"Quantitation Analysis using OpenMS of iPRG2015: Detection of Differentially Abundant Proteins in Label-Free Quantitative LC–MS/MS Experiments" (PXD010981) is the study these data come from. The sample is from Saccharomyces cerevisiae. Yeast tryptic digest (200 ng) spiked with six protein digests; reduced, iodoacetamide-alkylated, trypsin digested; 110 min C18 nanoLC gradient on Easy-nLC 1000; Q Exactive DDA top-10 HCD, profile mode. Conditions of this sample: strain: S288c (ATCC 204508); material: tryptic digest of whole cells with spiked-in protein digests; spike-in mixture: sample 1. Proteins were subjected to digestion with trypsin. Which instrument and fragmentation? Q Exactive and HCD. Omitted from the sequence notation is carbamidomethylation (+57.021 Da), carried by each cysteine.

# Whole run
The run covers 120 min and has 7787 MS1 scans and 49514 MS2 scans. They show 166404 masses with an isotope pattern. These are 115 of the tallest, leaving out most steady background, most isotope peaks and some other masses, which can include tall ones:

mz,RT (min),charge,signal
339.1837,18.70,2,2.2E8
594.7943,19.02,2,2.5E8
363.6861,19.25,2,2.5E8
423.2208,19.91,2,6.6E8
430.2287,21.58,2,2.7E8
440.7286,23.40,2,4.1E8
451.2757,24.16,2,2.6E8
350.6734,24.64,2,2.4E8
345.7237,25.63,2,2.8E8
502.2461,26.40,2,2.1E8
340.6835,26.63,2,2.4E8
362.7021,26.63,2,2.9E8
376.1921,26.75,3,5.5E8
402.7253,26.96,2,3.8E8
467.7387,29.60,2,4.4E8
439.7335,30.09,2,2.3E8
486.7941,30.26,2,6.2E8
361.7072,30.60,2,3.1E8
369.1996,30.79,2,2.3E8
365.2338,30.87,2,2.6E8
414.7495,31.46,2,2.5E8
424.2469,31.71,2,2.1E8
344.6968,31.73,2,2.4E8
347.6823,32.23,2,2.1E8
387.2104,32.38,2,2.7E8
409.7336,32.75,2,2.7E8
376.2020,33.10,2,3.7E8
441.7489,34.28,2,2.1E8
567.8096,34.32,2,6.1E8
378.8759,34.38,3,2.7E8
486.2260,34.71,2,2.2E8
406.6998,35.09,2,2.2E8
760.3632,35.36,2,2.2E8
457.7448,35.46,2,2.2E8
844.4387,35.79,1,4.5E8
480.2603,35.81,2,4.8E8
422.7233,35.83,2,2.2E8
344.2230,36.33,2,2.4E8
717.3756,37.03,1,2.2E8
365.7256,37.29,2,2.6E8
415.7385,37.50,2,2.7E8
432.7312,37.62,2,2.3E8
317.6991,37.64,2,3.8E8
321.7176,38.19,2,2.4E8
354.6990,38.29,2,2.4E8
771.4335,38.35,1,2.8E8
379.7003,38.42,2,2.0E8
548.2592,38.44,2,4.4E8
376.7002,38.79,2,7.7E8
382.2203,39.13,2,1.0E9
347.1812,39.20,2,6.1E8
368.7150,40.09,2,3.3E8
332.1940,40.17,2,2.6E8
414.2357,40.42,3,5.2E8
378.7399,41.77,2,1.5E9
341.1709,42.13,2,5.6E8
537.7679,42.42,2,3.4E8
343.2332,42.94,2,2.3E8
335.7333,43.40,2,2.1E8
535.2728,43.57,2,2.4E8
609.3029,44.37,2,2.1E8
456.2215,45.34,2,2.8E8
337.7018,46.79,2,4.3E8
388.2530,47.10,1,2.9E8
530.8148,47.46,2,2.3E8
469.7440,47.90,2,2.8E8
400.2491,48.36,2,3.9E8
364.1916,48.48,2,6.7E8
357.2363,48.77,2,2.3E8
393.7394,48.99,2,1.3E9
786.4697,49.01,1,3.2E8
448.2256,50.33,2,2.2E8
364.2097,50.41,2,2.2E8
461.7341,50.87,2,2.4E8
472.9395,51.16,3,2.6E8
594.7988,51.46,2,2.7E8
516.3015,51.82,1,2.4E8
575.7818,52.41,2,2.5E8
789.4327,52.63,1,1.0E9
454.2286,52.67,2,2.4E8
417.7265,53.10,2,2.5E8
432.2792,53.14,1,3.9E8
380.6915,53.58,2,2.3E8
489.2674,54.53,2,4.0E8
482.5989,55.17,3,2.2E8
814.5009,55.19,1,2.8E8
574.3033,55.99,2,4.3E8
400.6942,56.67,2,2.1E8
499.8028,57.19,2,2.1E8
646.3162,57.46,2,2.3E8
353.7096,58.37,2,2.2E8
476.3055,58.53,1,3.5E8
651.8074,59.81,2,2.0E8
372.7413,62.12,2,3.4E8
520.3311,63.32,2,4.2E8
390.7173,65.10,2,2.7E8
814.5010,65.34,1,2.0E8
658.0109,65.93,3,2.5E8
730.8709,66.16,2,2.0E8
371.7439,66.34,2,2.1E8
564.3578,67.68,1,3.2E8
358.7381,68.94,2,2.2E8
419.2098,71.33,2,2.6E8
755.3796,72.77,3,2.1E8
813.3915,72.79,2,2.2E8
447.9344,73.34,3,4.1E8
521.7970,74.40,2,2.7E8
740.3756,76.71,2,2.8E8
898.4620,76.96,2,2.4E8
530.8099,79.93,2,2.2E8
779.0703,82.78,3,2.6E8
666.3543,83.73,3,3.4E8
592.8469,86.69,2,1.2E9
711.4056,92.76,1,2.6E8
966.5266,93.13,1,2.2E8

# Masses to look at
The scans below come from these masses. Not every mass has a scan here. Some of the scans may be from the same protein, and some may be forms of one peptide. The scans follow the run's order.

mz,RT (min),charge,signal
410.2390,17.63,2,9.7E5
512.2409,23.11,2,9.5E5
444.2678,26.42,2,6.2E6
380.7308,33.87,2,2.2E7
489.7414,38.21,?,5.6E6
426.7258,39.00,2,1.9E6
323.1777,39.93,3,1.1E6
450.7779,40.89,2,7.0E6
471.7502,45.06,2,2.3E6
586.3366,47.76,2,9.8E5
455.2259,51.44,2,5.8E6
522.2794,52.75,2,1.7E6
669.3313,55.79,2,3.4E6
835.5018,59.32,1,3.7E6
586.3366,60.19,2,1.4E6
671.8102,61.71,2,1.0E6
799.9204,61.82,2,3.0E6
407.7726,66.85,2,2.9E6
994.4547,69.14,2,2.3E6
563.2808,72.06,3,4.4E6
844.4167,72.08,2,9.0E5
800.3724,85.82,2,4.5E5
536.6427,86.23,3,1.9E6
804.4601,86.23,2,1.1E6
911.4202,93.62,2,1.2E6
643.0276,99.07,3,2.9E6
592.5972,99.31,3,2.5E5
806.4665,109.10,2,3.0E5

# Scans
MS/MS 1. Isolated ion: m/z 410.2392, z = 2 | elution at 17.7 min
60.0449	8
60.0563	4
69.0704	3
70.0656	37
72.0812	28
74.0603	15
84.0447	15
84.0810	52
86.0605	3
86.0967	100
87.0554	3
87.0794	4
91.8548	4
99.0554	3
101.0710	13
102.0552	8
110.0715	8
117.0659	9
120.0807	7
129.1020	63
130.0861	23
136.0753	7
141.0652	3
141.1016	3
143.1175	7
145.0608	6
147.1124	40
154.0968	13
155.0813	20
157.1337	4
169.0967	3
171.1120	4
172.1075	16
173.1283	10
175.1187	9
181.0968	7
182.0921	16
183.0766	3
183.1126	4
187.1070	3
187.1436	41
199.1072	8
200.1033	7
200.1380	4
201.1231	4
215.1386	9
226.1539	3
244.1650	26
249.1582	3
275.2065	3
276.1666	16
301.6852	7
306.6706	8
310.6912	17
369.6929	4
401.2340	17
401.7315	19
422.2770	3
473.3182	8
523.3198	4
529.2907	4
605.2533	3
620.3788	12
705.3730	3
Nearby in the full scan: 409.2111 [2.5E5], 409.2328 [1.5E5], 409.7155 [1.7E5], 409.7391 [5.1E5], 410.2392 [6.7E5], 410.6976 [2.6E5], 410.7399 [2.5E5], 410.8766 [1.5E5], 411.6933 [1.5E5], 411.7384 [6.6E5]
Identified fragments:
70.0656,Imm-P
74.0603,Imm-T
84.0447,Imm-Q-NH3
84.0810,Imm-K-NH3
101.0710,a1
120.0807,Imm-F
129.1020,y1-H2O
130.0861,y1-NH3
147.1124,y1
172.1075,a2
182.0921,b2-H2O
183.0766,b2-NH3
200.1033,b2
275.2065,y2
301.6852,y5-H2O^2
310.6912,y5^2
401.2340,p-H2O^2
401.7315,p-NH3^2
422.2770,y3
523.3198,y4
620.3788,y5
Possible peptides:
#1 QAPTFKK (prob. 0.99)
Source protein: Peroxiredoxin TSA1 (TSA1, P34760)

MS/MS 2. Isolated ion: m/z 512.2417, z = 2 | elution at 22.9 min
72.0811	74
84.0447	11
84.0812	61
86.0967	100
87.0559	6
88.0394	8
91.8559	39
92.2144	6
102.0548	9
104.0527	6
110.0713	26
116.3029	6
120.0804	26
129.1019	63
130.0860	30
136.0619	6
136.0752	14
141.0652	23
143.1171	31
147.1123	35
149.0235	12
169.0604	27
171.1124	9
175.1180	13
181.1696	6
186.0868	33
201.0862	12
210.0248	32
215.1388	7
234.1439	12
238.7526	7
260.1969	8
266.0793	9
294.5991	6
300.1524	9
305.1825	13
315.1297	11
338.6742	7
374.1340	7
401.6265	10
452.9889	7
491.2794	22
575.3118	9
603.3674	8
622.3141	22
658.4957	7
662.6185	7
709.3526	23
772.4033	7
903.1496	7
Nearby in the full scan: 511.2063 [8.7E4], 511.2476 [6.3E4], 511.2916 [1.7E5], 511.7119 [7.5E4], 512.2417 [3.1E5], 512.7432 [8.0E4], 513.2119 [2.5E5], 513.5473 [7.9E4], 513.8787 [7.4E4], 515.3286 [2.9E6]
Identified fragments:
72.0811,Imm-V
84.0447,Imm-E-H2O
84.0812,Imm-K-NH3
87.0559,Imm-N
102.0548,Imm-E
104.0527,Imm-M
129.1019,y1-H2O
130.0860,y1-NH3
147.1123,y1
169.0604,b2-NH3
186.0868,b2
234.1439,y2
305.1825,y3
315.1297,b3
491.2794,y5
622.3141,y6
709.3526,y7
Possible peptides:
#1 ANESMSVASK (prob. 0.99)
Source protein: Mitochondrial phosphate carrier protein 2 (PIC2, P40035)

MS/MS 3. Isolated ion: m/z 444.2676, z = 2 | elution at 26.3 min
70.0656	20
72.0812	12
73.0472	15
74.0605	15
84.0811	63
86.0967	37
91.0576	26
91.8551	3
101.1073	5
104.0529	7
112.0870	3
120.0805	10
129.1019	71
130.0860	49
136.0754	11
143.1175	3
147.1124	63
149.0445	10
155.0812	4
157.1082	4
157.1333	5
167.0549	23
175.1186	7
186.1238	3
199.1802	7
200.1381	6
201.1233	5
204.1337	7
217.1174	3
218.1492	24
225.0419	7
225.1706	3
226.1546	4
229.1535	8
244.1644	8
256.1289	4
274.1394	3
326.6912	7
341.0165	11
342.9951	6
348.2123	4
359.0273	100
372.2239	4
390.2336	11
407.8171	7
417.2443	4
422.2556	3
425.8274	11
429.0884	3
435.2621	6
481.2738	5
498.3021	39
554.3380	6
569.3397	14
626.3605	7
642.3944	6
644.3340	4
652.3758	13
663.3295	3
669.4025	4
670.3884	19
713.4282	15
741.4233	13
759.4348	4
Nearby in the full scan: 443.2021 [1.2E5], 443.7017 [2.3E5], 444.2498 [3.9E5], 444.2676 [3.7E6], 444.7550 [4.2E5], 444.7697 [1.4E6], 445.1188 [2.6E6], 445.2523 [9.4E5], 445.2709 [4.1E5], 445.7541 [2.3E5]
Identified fragments:
74.0605,Imm-T
84.0811,Imm-K-NH3
86.0967,Imm-L/I
101.1073,Imm-K
112.0870,Imm-R-NH3
129.1019,y1-H2O
130.0860,y1-NH3
147.1124,y1
200.1381,y2-H2O
201.1233,y2-NH3
218.1492,y2
326.6912,b6-H2O^2
372.2239,y4-H2O
390.2336,y4
435.2621,p-H2O^2
481.2738,b4-NH3
498.3021,b4
569.3397,b5
642.3944,a6
652.3758,b6-H2O
670.3884,b6
713.4282,a7
741.4233,b7
Possible peptides:
#1 RLLDATAK (prob. 0.99)
Source protein: Trehalose-phosphatase (TPS2, P31688)

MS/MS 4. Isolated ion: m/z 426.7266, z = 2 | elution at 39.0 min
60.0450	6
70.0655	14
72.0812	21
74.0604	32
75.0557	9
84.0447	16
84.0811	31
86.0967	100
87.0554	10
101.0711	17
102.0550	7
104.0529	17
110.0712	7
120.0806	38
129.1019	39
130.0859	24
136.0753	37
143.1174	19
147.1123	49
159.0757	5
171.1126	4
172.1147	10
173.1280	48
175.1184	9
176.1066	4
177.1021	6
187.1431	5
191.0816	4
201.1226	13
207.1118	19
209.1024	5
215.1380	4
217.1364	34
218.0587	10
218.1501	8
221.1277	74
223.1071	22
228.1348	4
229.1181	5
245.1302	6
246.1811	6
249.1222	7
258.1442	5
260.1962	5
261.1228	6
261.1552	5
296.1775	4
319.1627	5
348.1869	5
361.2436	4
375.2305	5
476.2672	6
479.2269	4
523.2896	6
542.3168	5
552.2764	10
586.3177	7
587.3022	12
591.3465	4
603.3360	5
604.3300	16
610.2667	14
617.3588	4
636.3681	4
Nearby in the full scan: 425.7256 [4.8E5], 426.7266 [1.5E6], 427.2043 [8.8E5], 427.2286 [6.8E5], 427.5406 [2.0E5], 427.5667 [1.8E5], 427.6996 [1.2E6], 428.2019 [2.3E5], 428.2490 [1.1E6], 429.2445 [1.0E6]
Identified fragments:
74.0604,a1
84.0447,Imm-Q-NH3
84.0811,Imm-K-NH3
86.0967,Imm-L/I
101.0711,Imm-Q
120.0806,Imm-F
129.1019,y1-H2O
130.0859,y1-NH3
147.1123,y1
221.1277,a2
249.1222,b2
260.1962,y2
361.2436,y3
476.2672,y4
586.3177,y5-H2O
587.3022,y5-NH3
604.3300,y5
Possible peptides:
#1 TFQDTLK (prob. 0.99)
Source protein: Exocyst complex component SEC6 (SEC6, P32844)

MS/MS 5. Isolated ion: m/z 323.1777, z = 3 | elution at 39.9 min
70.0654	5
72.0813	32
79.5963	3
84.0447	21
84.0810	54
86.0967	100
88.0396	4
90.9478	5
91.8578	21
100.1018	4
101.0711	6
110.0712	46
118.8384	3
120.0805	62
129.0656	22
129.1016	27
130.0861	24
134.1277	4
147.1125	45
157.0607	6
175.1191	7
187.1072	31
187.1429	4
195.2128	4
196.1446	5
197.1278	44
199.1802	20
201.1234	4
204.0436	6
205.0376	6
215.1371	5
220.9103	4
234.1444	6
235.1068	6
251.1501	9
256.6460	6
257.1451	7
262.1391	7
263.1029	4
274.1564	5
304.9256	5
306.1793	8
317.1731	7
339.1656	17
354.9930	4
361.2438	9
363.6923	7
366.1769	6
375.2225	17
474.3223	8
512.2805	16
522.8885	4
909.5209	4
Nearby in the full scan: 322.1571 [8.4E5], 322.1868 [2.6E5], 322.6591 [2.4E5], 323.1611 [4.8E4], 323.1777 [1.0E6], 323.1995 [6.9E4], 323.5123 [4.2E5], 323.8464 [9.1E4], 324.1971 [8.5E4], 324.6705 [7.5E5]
Identified fragments:
72.0813,Imm-V
84.0447,Imm-Q-NH3
84.0810,Imm-K-NH3
86.0967,Imm-L/I
88.0396,Imm-D
101.0711,a1
110.0712,Imm-H
129.1016,y1-H2O
130.0861,y1-NH3
147.1125,y1
251.1501,int HL
256.6460,y4^2
262.1391,y2
306.1793,y5^2
317.1731,p-H2O^3
339.1656,b3-H2O
363.6923,y6^2
366.1769,int HLD
375.2225,y3
512.2805,y4
Possible peptides:
#1 QIDVHLDK (prob. 0.99)
Source protein: Translation initiation factor eIF2B subunit beta (GCD7, P32502)

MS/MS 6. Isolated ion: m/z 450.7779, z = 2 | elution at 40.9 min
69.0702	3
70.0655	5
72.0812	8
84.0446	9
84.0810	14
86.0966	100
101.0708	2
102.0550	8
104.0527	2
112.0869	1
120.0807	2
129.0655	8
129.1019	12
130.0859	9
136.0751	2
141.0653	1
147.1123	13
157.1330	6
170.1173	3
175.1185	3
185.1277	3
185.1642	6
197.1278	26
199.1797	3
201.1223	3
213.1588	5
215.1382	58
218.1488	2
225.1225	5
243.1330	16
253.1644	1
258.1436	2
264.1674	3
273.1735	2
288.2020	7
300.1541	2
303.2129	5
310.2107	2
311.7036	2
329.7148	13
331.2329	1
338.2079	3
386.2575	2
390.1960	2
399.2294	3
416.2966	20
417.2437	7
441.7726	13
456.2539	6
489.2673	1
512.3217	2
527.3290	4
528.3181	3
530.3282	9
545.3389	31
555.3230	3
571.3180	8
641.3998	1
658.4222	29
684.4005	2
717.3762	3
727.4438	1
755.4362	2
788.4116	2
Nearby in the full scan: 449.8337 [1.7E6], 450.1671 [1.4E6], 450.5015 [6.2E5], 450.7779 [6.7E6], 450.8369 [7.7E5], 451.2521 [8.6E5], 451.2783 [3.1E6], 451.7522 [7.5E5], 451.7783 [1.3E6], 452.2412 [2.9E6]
Identified fragments:
84.0446,Imm-E-H2O
84.0810,Imm-K-NH3
86.0966,Imm-L/I
102.0550,a1
112.0869,Imm-R-NH3
129.1019,y1-H2O
130.0859,y1-NH3
147.1123,y1
215.1382,a2
225.1225,b2-H2O
243.1330,b2
264.1674,y4-H2O^2
273.1735,y4^2
303.2129,y2
329.7148,y5^2
338.2079,b3-H2O
386.2575,y6^2
416.2966,y3
441.7726,p-H2O^2
527.3290,y4-H2O
545.3389,y4
641.3998,y5-NH3
658.4222,y5
Possible peptides:
#1 ELLELRK (prob. 0.50)
#2 EIIELRK (prob. 0.50)
The sequence fits with Ile and with Leu.
Source protein: Sedoheptulose 1,7-bisphosphatase (SHB17, P36136) (or a close relative)

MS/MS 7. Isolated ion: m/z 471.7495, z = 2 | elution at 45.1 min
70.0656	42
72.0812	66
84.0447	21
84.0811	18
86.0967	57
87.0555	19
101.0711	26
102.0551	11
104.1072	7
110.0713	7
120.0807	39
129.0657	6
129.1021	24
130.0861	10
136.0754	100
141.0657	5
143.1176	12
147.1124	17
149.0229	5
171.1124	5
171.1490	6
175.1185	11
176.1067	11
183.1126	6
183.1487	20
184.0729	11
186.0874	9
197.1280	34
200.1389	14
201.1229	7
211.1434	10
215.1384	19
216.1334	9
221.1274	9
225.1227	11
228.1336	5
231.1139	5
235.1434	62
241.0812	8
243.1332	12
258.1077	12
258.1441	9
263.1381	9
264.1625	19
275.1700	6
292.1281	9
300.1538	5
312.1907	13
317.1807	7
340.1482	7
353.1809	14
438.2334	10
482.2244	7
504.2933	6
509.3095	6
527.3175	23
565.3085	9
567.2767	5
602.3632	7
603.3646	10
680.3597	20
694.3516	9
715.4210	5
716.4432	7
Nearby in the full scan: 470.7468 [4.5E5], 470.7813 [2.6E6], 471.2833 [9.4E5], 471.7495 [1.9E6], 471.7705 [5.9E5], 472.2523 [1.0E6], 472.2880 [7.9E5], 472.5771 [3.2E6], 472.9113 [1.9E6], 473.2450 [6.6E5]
Identified fragments:
72.0812,Imm-V
84.0447,Imm-E-H2O
84.0811,Imm-K-NH3
86.0967,Imm-L/I
101.0711,Imm-Q
102.0551,Imm-E
129.1021,y1-H2O
130.0861,y1-NH3
136.0754,Imm-Y
147.1124,y1
235.1434,a2
258.1441,y2-NH3
263.1381,b2
275.1700,y2
438.2334,y3
567.2767,y4
680.3597,y5
Possible peptides:
#1 YVLEYQK (prob. 0.99)
Source protein: Ubiquitin carboxyl-terminal hydrolase 2 (UBP2, Q01476)

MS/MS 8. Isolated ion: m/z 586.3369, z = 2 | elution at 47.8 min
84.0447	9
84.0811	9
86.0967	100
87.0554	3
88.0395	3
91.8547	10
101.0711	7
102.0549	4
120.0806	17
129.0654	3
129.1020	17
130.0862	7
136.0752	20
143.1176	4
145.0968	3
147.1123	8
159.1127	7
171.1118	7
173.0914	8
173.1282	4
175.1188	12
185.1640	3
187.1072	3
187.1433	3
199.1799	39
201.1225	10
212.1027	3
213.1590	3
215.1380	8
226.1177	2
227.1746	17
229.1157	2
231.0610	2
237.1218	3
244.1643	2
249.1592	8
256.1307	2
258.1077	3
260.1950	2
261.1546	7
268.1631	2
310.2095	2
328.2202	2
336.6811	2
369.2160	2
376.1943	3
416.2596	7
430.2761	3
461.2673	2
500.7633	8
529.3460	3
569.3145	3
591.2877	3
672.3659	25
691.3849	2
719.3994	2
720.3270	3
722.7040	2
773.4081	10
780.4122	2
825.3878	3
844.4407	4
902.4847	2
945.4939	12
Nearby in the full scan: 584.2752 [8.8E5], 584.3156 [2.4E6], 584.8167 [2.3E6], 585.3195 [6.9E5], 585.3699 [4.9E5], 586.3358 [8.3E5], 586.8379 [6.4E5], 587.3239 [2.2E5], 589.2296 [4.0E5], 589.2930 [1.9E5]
Identified fragments:
84.0811,Imm-K-NH3
86.0967,Imm-L/I
87.0554,Imm-N
129.1020,y1-H2O
130.0862,y1-NH3
145.0968,int TA-CO
147.1123,y1
173.0914,int TA
173.1282,int SI-CO
187.1433,int LT-CO
199.1799,a2
201.1225,int SI
212.1027,int PN
215.1380,int LT
227.1746,b2
261.1546,y2
310.2095,b3-H2O
328.2202,b3
336.6811,y6^2
461.2673,y4
672.3659,y6
773.4081,y7
780.4122,b8-H2O
844.4407,y8
945.4939,y9
Possible peptides:
#1 LLTATPNSINK (prob. 0.99)
Source protein: Ribonucleases P/MRP protein subunit POP1 (POP1, P41812)

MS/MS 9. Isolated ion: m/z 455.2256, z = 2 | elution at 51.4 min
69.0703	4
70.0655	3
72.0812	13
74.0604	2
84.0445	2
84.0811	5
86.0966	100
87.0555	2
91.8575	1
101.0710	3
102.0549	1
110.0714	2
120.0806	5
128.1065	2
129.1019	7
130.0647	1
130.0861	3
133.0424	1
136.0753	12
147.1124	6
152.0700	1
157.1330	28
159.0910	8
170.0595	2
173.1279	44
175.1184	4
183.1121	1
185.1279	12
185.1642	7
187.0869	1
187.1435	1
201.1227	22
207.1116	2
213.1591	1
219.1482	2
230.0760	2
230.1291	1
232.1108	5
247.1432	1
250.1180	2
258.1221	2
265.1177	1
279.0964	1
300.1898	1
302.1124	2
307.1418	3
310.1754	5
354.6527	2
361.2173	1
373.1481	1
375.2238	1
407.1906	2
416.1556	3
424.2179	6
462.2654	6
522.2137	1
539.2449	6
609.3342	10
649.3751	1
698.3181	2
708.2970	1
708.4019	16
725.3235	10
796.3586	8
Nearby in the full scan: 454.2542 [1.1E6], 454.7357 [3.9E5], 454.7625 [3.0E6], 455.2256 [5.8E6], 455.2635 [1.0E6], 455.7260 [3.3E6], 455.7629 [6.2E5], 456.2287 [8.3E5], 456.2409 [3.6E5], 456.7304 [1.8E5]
Identified fragments:
84.0811,Imm-K-NH3
86.0966,Imm-L/I
87.0555,Imm-N
129.1019,y1-H2O
130.0861,y1-NH3
136.0753,Imm-Y
147.1124,y1
157.1330,a2
159.0910,Imm-W
185.1279,b2
230.0760,int DN
230.1291,int AW-CO
258.1221,int AW
302.1124,int WD
310.1754,y2
354.6527,y5-NH3^2
373.1481,int AWD
407.1906,y3-NH3
416.1556,int WDN
424.2179,y3
522.2137,y4-NH3
539.2449,y4
708.2970,y5-NH3
725.3235,y5
796.3586,y6
Possible peptides:
#1 IAWDNYK (prob. 0.99)
Source protein: Translation initiation factor eIF2B subunit beta (GCD7, P32502)

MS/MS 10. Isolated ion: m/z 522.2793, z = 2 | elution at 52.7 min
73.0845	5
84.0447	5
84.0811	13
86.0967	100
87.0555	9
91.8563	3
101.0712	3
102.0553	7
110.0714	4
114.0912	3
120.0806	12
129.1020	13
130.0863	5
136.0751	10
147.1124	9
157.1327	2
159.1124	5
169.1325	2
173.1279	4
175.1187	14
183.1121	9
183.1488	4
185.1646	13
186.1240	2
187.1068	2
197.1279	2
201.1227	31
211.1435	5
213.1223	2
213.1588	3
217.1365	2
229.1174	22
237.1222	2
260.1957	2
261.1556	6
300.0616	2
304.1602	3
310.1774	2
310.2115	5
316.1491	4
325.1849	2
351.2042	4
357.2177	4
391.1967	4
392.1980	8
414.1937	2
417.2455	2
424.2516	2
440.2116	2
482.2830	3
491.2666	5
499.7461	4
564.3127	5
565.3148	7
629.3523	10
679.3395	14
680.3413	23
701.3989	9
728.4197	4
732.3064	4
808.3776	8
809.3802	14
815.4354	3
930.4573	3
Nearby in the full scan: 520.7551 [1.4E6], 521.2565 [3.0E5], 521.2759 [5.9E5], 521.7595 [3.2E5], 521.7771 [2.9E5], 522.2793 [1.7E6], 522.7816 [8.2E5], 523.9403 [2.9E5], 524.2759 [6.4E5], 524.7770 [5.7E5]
Identified fragments:
84.0811,Imm-K-NH3
86.0967,Imm-L/I
87.0555,Imm-N
129.1020,y1-H2O
130.0863,y1-NH3
147.1124,y1
183.1488,int PI-CO
185.1646,int IV-CO
201.1227,a2
211.1435,int PI
213.1588,int IV
229.1174,b2
261.1556,y2
310.2115,int PIV
325.1849,int NPI
351.2042,y6^2
392.1980,y3
424.2516,int NPIV
440.2116,b4
491.2666,y4
701.3989,y6
815.4354,y7
930.4573,y8
Possible peptides:
#1 IDNPIVMNK (prob. 0.99)
Source protein: DNA repair and recombination protein RDH54 (RDH54, P38086)

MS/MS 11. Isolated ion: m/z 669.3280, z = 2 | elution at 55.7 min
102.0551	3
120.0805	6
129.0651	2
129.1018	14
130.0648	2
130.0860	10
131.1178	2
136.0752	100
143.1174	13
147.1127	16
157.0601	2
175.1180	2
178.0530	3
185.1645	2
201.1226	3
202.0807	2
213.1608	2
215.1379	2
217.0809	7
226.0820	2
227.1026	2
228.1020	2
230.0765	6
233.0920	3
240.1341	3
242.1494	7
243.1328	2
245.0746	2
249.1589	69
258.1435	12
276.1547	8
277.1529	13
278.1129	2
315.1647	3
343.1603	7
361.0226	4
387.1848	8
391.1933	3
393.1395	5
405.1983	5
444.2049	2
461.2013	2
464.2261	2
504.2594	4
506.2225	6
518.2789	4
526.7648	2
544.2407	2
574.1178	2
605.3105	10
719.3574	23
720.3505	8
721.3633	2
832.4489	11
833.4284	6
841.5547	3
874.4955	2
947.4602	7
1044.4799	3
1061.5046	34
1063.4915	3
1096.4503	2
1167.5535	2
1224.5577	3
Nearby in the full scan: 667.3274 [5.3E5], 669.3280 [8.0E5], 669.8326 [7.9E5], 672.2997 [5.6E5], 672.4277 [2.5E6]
Identified fragments:
102.0551,Imm-E
129.1018,y1-H2O
130.0860,y1-NH3
136.0752,Imm-Y
147.1127,y1
201.1226,int SL
202.0807,int NS
215.1379,int LE-CO
230.0765,int ND
243.1328,int LE
249.1589,a2
258.1435,y2-H2O
276.1547,y2
277.1529,b2
278.1129,int YN
315.1647,int INS
343.1603,int NDI
387.1848,y3-H2O
391.1933,b3
393.1395,int YND
405.1983,y3
444.2049,int NSLE
506.2225,b4
518.2789,y4
605.3105,y5
719.3574,y6
832.4489,y7
947.4602,y8
1044.4799,b9-H2O
1061.5046,y9
1224.5577,y10
Possible peptides:
#1 LYNDINSLEEK (prob. 0.99)
Source protein: Ubiquitin carboxyl-terminal hydrolase 2 (UBP2, Q01476)

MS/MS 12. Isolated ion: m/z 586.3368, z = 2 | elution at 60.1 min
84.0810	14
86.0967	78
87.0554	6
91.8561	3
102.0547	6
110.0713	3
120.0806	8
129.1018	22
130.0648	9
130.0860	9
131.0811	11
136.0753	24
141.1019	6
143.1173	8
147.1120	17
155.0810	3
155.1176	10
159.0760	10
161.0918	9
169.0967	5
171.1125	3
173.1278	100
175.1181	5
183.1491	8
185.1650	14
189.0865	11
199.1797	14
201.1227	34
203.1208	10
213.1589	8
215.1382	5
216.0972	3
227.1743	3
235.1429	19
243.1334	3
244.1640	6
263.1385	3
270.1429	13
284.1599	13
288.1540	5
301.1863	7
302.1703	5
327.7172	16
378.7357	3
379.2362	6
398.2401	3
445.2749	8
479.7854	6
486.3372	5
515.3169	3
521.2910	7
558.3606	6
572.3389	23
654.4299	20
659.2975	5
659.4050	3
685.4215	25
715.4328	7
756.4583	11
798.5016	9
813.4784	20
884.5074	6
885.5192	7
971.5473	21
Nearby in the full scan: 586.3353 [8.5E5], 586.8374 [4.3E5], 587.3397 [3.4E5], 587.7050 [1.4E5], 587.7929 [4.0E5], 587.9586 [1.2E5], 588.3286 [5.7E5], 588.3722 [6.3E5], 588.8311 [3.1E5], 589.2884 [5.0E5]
Identified fragments:
84.0810,Imm-K-NH3
86.0967,Imm-L/I
87.0554,Imm-N
129.1018,y1-H2O
130.0860,y1-NH3
131.0811,int SA-CO
147.1120,y1
155.0810,int GP
159.0760,int SA
173.1278,a2
201.1227,b2
215.1382,int TL
216.0972,int SAG
270.1429,b3-H2O
288.1540,b3
378.7357,y7^2
398.2401,y8-H2O^2
445.2749,y4
558.3606,y5
659.4050,y6
756.4583,y7
813.4784,y8
884.5074,y9
971.5473,y10
Possible peptides:
#1 SISAGPTLNLAK (prob. 0.99)
Source protein: DNA repair and recombination protein RDH54 (RDH54, P38086)

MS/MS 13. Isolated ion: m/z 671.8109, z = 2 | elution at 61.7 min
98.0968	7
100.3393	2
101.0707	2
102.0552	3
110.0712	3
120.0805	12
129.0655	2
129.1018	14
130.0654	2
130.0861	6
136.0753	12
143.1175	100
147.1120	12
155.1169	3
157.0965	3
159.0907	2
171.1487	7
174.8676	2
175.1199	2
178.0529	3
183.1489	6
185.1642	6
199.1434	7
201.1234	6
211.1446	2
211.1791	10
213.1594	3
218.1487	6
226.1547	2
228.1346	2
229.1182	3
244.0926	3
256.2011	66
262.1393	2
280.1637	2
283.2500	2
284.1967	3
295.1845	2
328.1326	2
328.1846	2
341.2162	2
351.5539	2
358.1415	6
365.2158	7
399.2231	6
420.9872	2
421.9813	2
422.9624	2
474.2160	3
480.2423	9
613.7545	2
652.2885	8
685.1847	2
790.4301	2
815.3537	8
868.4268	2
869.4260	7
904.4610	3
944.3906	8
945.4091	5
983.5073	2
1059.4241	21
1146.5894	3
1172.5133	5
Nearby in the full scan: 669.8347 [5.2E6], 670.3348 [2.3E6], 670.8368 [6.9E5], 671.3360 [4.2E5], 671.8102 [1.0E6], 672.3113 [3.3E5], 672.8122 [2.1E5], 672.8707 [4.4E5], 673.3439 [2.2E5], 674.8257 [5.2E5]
Identified fragments: no ion series assigned
Possible peptides: unidentified

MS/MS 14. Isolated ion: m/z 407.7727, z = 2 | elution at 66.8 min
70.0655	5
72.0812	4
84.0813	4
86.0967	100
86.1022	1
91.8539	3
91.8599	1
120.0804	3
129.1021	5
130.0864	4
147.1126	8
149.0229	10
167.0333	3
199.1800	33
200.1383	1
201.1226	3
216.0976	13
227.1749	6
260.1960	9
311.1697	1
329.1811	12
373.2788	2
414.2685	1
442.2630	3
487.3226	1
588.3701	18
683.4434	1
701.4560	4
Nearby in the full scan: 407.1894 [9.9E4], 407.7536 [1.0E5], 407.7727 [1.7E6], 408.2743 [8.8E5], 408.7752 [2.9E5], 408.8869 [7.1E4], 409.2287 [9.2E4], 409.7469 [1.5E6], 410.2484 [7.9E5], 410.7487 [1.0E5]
Identified fragments:
84.0813,Imm-K-NH3
86.0967,Imm-L/I
129.1021,y1-H2O
130.0864,y1-NH3
147.1126,y1
199.1800,a2
216.0976,int TN
227.1749,b2
260.1960,y2
311.1697,int LTN-H2O
329.1811,int LTN
373.2788,y3
414.2685,a4
442.2630,b4
487.3226,y4
588.3701,y5
683.4434,y6-H2O
701.4560,y6
Possible peptides:
#1 LLTNILK (prob. 0.65)
#2 LLTNIIK (prob. 0.15)
#3 LITNILK (prob. 0.15)
The sequence fits with Ile and with Leu.
Source protein: Ribosomal lysine N-methyltransferase 4 (RKM4, Q12504) (or a close relative)

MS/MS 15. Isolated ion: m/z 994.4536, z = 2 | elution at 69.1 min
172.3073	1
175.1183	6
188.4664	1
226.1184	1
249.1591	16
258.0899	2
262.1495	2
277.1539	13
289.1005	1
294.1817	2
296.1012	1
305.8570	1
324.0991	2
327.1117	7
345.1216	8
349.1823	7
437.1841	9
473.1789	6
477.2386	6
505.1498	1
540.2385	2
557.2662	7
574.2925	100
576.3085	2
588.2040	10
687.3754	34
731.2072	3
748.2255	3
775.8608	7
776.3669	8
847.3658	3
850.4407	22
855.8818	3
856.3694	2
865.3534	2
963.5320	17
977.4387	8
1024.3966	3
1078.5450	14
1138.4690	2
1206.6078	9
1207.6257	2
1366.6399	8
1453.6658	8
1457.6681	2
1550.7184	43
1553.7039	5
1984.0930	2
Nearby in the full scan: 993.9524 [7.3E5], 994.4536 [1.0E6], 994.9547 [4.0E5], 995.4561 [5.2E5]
Identified fragments: no ion series assigned
Possible peptides: no reliable match

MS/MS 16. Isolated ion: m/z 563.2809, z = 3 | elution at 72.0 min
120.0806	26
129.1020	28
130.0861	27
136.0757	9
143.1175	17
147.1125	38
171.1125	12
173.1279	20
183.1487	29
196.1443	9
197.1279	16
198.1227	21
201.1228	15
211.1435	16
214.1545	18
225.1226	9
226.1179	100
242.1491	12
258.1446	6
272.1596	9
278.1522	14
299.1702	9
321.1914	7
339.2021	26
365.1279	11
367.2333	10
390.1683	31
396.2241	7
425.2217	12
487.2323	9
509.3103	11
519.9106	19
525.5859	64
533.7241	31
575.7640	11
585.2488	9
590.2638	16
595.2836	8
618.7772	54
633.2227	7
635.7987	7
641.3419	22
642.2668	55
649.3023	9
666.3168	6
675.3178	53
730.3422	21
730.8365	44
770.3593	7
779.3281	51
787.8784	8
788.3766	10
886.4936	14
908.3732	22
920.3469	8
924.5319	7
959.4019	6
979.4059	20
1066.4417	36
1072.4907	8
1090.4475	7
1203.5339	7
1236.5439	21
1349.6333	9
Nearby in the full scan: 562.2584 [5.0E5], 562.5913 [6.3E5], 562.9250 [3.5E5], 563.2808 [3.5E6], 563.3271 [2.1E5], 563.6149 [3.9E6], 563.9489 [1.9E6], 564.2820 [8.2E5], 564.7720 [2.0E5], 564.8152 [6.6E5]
Identified fragments:
120.0806,Imm-F
129.1020,y1-H2O
130.0861,y1-NH3
143.1175,int LG-CO
147.1125,y1
171.1125,int LG
173.1279,int LS-CO
183.1487,a2
198.1227,int PQ-CO
201.1228,int LS
211.1435,b2
214.1545,int QL-CO
226.1179,int PQ
242.1491,int QL
258.1446,int GLS
272.1596,int LSA
278.1522,y2
299.1702,int QLG
321.1914,b3-H2O
339.2021,b3
365.1279,int GCF
390.1683,y6^2
396.2241,int PQLG
425.2217,y3
509.3103,b5
525.5859,y14^3
533.7241,y9^2
585.2488,y4
590.2638,y10^2
618.7772,y11^2
642.2668,y5
666.3168,y12-H2O^2
675.3178,y12^2
730.3422,y13-H2O^2
730.8365,y13-NH3^2
779.3281,y6
787.8784,y14^2
788.3766,y14^2 iso1
908.3732,y7
979.4059,y8
1066.4417,y9
1236.5439,y11
1349.6333,y12
Possible peptides:
#1 LPQLGLSAEHGCFMK (prob. 0.99)
Source protein: Trehalose-phosphatase (TPS2, P31688)

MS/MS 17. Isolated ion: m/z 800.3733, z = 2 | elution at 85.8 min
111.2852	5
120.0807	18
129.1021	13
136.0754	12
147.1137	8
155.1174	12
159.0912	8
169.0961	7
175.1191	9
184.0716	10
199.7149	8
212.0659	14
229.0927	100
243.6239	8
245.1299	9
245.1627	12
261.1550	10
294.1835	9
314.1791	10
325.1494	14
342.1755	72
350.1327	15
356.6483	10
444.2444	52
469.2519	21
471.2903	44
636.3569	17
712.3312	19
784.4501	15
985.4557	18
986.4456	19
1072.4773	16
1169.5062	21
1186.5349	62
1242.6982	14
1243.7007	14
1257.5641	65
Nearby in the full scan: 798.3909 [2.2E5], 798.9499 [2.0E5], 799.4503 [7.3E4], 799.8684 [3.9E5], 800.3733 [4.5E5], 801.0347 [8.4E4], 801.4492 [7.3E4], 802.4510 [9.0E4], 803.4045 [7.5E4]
Identified fragments: no ion series assigned
Possible peptides: unknown

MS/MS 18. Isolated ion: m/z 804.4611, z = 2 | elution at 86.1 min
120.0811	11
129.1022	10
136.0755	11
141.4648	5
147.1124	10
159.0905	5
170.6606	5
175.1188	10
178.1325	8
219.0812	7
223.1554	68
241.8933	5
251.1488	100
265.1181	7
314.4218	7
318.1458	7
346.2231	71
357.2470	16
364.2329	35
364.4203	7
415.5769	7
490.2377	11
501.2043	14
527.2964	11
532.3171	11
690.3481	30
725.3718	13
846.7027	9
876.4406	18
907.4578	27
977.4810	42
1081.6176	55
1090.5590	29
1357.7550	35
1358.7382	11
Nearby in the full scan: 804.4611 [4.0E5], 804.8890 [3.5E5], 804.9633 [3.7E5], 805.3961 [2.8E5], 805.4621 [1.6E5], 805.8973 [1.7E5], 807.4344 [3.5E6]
Identified fragments:
129.1022,y1-H2O
136.0755,Imm-Y
147.1124,y1
223.1554,a2
251.1488,b2
346.2231,b3-H2O
357.2470,y3
364.2329,b3
527.2964,b4
1081.6176,y10
1357.7550,y12
Possible peptides:
#1 HLLYPDIATNLPLK (prob. 0.90)
Source protein: Ubiquitin carboxyl-terminal hydrolase 2 (UBP2, Q01476)
Probably co-isolated: EGANFLTWSISNNR, 2+, precursor 804.89. Ions: y1 175.1188, y4 490.2377, y6 690.3481, y8 977.4810, y9 1090.5590

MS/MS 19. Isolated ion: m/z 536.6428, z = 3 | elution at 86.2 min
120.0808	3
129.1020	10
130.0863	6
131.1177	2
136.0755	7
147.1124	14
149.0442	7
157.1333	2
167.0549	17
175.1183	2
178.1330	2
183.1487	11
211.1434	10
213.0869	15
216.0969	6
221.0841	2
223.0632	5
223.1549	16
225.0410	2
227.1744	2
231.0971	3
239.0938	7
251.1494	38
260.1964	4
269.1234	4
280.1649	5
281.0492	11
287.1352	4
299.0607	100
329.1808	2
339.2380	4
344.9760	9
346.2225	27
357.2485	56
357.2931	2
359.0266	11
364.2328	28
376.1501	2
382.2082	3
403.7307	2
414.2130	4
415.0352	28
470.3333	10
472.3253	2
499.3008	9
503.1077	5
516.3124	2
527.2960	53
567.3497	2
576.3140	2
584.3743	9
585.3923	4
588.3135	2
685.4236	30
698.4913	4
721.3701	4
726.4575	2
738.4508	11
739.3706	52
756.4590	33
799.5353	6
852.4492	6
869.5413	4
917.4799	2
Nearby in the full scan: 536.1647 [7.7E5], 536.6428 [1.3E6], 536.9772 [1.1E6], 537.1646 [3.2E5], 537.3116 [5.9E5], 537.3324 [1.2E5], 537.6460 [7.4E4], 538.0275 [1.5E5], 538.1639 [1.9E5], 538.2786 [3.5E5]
Same neutral mass as scan 18, at another charge and at about the same time. Shared peaks include scan 18's b2, b3, b4, y1 and y3.
Identified fragments:
129.1020,y1-H2O
130.0863,y1-NH3
136.0755,Imm-Y
147.1124,y1
183.1487,int LP-CO
211.1434,int LP
213.0869,int PD
216.0969,int TN
223.1549,a2
227.1744,int LL
251.1494,b2
260.1964,y2
269.1234,int ATN-H2O
287.1352,int ATN
329.1808,int TNL
339.2380,y3-H2O
346.2225,b3-H2O
357.2485,y3
364.2328,b3
376.1501,int YPD
470.3333,y4
499.3008,a4
527.2960,b4
567.3497,y5-NH3
584.3743,y5
685.4236,y6
721.3701,b6-H2O
738.4508,y7-H2O
739.3706,b6
756.4590,y7
869.5413,y8
Possible peptides:
#1 HLLYPDIATNLPLK (prob. 0.99)
Source protein: Ubiquitin carboxyl-terminal hydrolase 2 (UBP2, Q01476)

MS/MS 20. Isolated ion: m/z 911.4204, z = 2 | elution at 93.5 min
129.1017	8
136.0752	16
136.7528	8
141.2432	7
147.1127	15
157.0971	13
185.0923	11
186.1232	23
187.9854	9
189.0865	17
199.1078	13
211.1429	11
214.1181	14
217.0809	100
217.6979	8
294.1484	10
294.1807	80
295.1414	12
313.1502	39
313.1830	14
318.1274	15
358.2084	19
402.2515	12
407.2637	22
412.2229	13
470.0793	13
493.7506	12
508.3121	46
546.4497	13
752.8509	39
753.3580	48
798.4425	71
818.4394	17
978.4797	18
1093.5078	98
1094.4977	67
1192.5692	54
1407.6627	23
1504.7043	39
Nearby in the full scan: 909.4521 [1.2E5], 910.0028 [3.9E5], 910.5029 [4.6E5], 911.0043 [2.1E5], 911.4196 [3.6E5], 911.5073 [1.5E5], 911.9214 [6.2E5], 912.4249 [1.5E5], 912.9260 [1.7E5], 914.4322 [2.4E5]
Identified fragments:
129.1017,y1-H2O
136.0752,Imm-Y
147.1127,y1
157.0971,int PS-CO
185.0923,int PS
189.0865,a2
199.1078,int TP
217.0809,b2
294.1807,y2
295.1414,int PSQ-H2O
313.1502,int PSQ
318.1274,b3
407.2637,y3
508.3121,y4
752.8509,y12^2
753.3580,y12^2 iso1
818.4394,y6
978.4797,y7
1093.5078,y8
1192.5692,y9
1407.6627,y11
1504.7043,y12
Possible peptides:
#1 SETPSQVDCFYTLFK (prob. 0.99)
Source protein: Ubiquitin carboxyl-terminal hydrolase 2 (UBP2, Q01476)

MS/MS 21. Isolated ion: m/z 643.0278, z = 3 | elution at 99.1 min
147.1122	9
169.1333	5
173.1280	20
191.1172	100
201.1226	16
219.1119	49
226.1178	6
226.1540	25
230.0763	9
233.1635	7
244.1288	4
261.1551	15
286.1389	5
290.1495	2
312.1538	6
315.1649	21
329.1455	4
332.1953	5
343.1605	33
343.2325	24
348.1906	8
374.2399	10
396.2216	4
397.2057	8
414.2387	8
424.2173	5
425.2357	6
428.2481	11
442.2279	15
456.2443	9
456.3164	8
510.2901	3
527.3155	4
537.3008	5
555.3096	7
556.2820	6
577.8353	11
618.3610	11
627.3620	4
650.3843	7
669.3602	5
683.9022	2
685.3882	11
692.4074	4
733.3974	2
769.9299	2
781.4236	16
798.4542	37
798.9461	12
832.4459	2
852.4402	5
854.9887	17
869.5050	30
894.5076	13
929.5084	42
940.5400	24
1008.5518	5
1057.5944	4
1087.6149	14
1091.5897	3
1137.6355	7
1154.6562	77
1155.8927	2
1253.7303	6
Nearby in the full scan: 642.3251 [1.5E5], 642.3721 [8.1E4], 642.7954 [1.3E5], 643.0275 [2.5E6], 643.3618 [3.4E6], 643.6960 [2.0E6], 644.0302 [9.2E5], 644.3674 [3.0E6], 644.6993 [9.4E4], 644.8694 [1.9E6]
Identified fragments:
147.1122,y1
191.1172,a2
219.1119,b2
226.1540,int PK
230.0763,int GGD
244.1288,y2-NH3
261.1551,y2
286.1389,int GDI
312.1538,int PVD
332.1953,b3
343.1605,int LGGD
374.2399,y3
425.2357,int DIVP
537.3008,int PKPVD
577.8353,y10^2
618.3610,y5
627.3620,y11^2
650.3843,int PKPVDL
669.3602,int PVDLML
683.9022,y12^2
733.3974,y6
769.9299,y14^2
798.4542,y15^2
832.4459,y7
854.9887,y16^2
929.5084,y8
1057.5944,y9
1137.6355,y10-NH3
1154.6562,y10
1253.7303,y11
Possible peptides:
#1 AFLGGDIVPKPVDLMLNK (prob. 0.99)
Source protein: Carbamoyl phosphate synthase arginine-specific large chain (CPA2, P03965)

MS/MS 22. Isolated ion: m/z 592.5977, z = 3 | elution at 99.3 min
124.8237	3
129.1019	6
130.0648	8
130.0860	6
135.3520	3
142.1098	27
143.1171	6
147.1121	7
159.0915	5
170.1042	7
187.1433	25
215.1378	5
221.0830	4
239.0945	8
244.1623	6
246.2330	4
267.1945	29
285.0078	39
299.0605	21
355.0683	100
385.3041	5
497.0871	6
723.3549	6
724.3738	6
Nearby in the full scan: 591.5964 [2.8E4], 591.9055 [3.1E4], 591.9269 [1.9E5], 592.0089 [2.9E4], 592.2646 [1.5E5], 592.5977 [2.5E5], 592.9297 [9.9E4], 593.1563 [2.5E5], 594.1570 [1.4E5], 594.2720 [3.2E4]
Identified fragments: no ion series assigned
Possible peptides: none found

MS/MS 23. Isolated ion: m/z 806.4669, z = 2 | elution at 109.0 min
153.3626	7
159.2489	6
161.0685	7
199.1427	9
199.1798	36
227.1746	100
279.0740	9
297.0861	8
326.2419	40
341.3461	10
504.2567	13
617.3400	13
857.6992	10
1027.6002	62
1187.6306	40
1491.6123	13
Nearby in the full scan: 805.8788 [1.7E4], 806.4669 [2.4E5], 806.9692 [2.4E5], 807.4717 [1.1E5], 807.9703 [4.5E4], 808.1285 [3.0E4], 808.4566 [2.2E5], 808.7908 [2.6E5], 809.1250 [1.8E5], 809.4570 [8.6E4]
Identified fragments:
199.1427,int VV
199.1798,a2
227.1746,b2
326.2419,b3
504.2567,y4
617.3400,y5
1027.6002,y9
1187.6306,y10
Possible peptides:
#1 ILVVCPVTLIGNWK (prob. 0.90)
Source protein: DNA repair and recombination protein RDH54 (RDH54, P38086)

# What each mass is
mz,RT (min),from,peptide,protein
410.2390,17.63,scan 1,QAPTFKK,TSA1
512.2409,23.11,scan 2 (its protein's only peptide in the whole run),ANESMSVASK,PIC2 (rests on one peptide)
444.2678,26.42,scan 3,RLLDATAK,TPS2
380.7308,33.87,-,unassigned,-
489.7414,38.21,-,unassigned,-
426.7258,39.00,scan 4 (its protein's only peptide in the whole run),TFQDTLK,SEC6 (rests on one peptide)
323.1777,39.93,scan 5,QIDVHLDK,GCD7
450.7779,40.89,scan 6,ELLELRK (I or L uncertain),SHB17 (or a close relative)
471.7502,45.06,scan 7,YVLEYQK,UBP2
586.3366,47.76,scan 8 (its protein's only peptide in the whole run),LLTATPNSINK,POP1 (rests on one peptide)
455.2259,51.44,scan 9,IAWDNYK,GCD7
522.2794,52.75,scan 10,IDNPIVMNK,RDH54
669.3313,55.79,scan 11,LYNDINSLEEK,UBP2
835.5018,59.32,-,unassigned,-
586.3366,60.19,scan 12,SISAGPTLNLAK,RDH54
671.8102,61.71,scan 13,unassigned,-
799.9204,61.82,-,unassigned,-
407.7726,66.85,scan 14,LLTNILK (I or L uncertain),RKM4 (or a close relative)
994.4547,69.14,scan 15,unassigned,-
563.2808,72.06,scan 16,LPQLGLSAEHGCFMK,TPS2
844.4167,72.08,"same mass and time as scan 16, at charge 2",LPQLGLSAEHGCFMK,TPS2
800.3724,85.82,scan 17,unassigned,-
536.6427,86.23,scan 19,HLLYPDIATNLPLK,UBP2
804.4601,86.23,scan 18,HLLYPDIATNLPLK,UBP2
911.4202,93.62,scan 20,SETPSQVDCFYTLFK,UBP2
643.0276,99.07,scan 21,AFLGGDIVPKPVDLMLNK,CPA2
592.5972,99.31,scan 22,unassigned,-
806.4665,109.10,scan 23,ILVVCPVTLIGNWK,RDH54

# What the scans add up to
- Scans 3 and 16: 2 peptides of Trehalose-phosphatase (TPS2, P31688). These scans cover residues 275-282 and 632-646 of its 896 residues.
- Scans 5 and 9: 2 peptides of Translation initiation factor eIF2B subunit beta (GCD7, P32502). These scans cover residues 364-378 of its 381 residues.
- Scans 7, 11, 18, 19 and 20: 4 peptides of Ubiquitin carboxyl-terminal hydrolase 2 (UBP2, Q01476). These scans cover residues 58-71, 282-296, 763-769 and 1170-1180 of its 1272 residues.
- Scans 10, 12 and 23: 3 peptides of DNA repair and recombination protein RDH54 (RDH54, P38086). These scans cover residues 83-94, 270-278 and 389-402 of its 958 residues.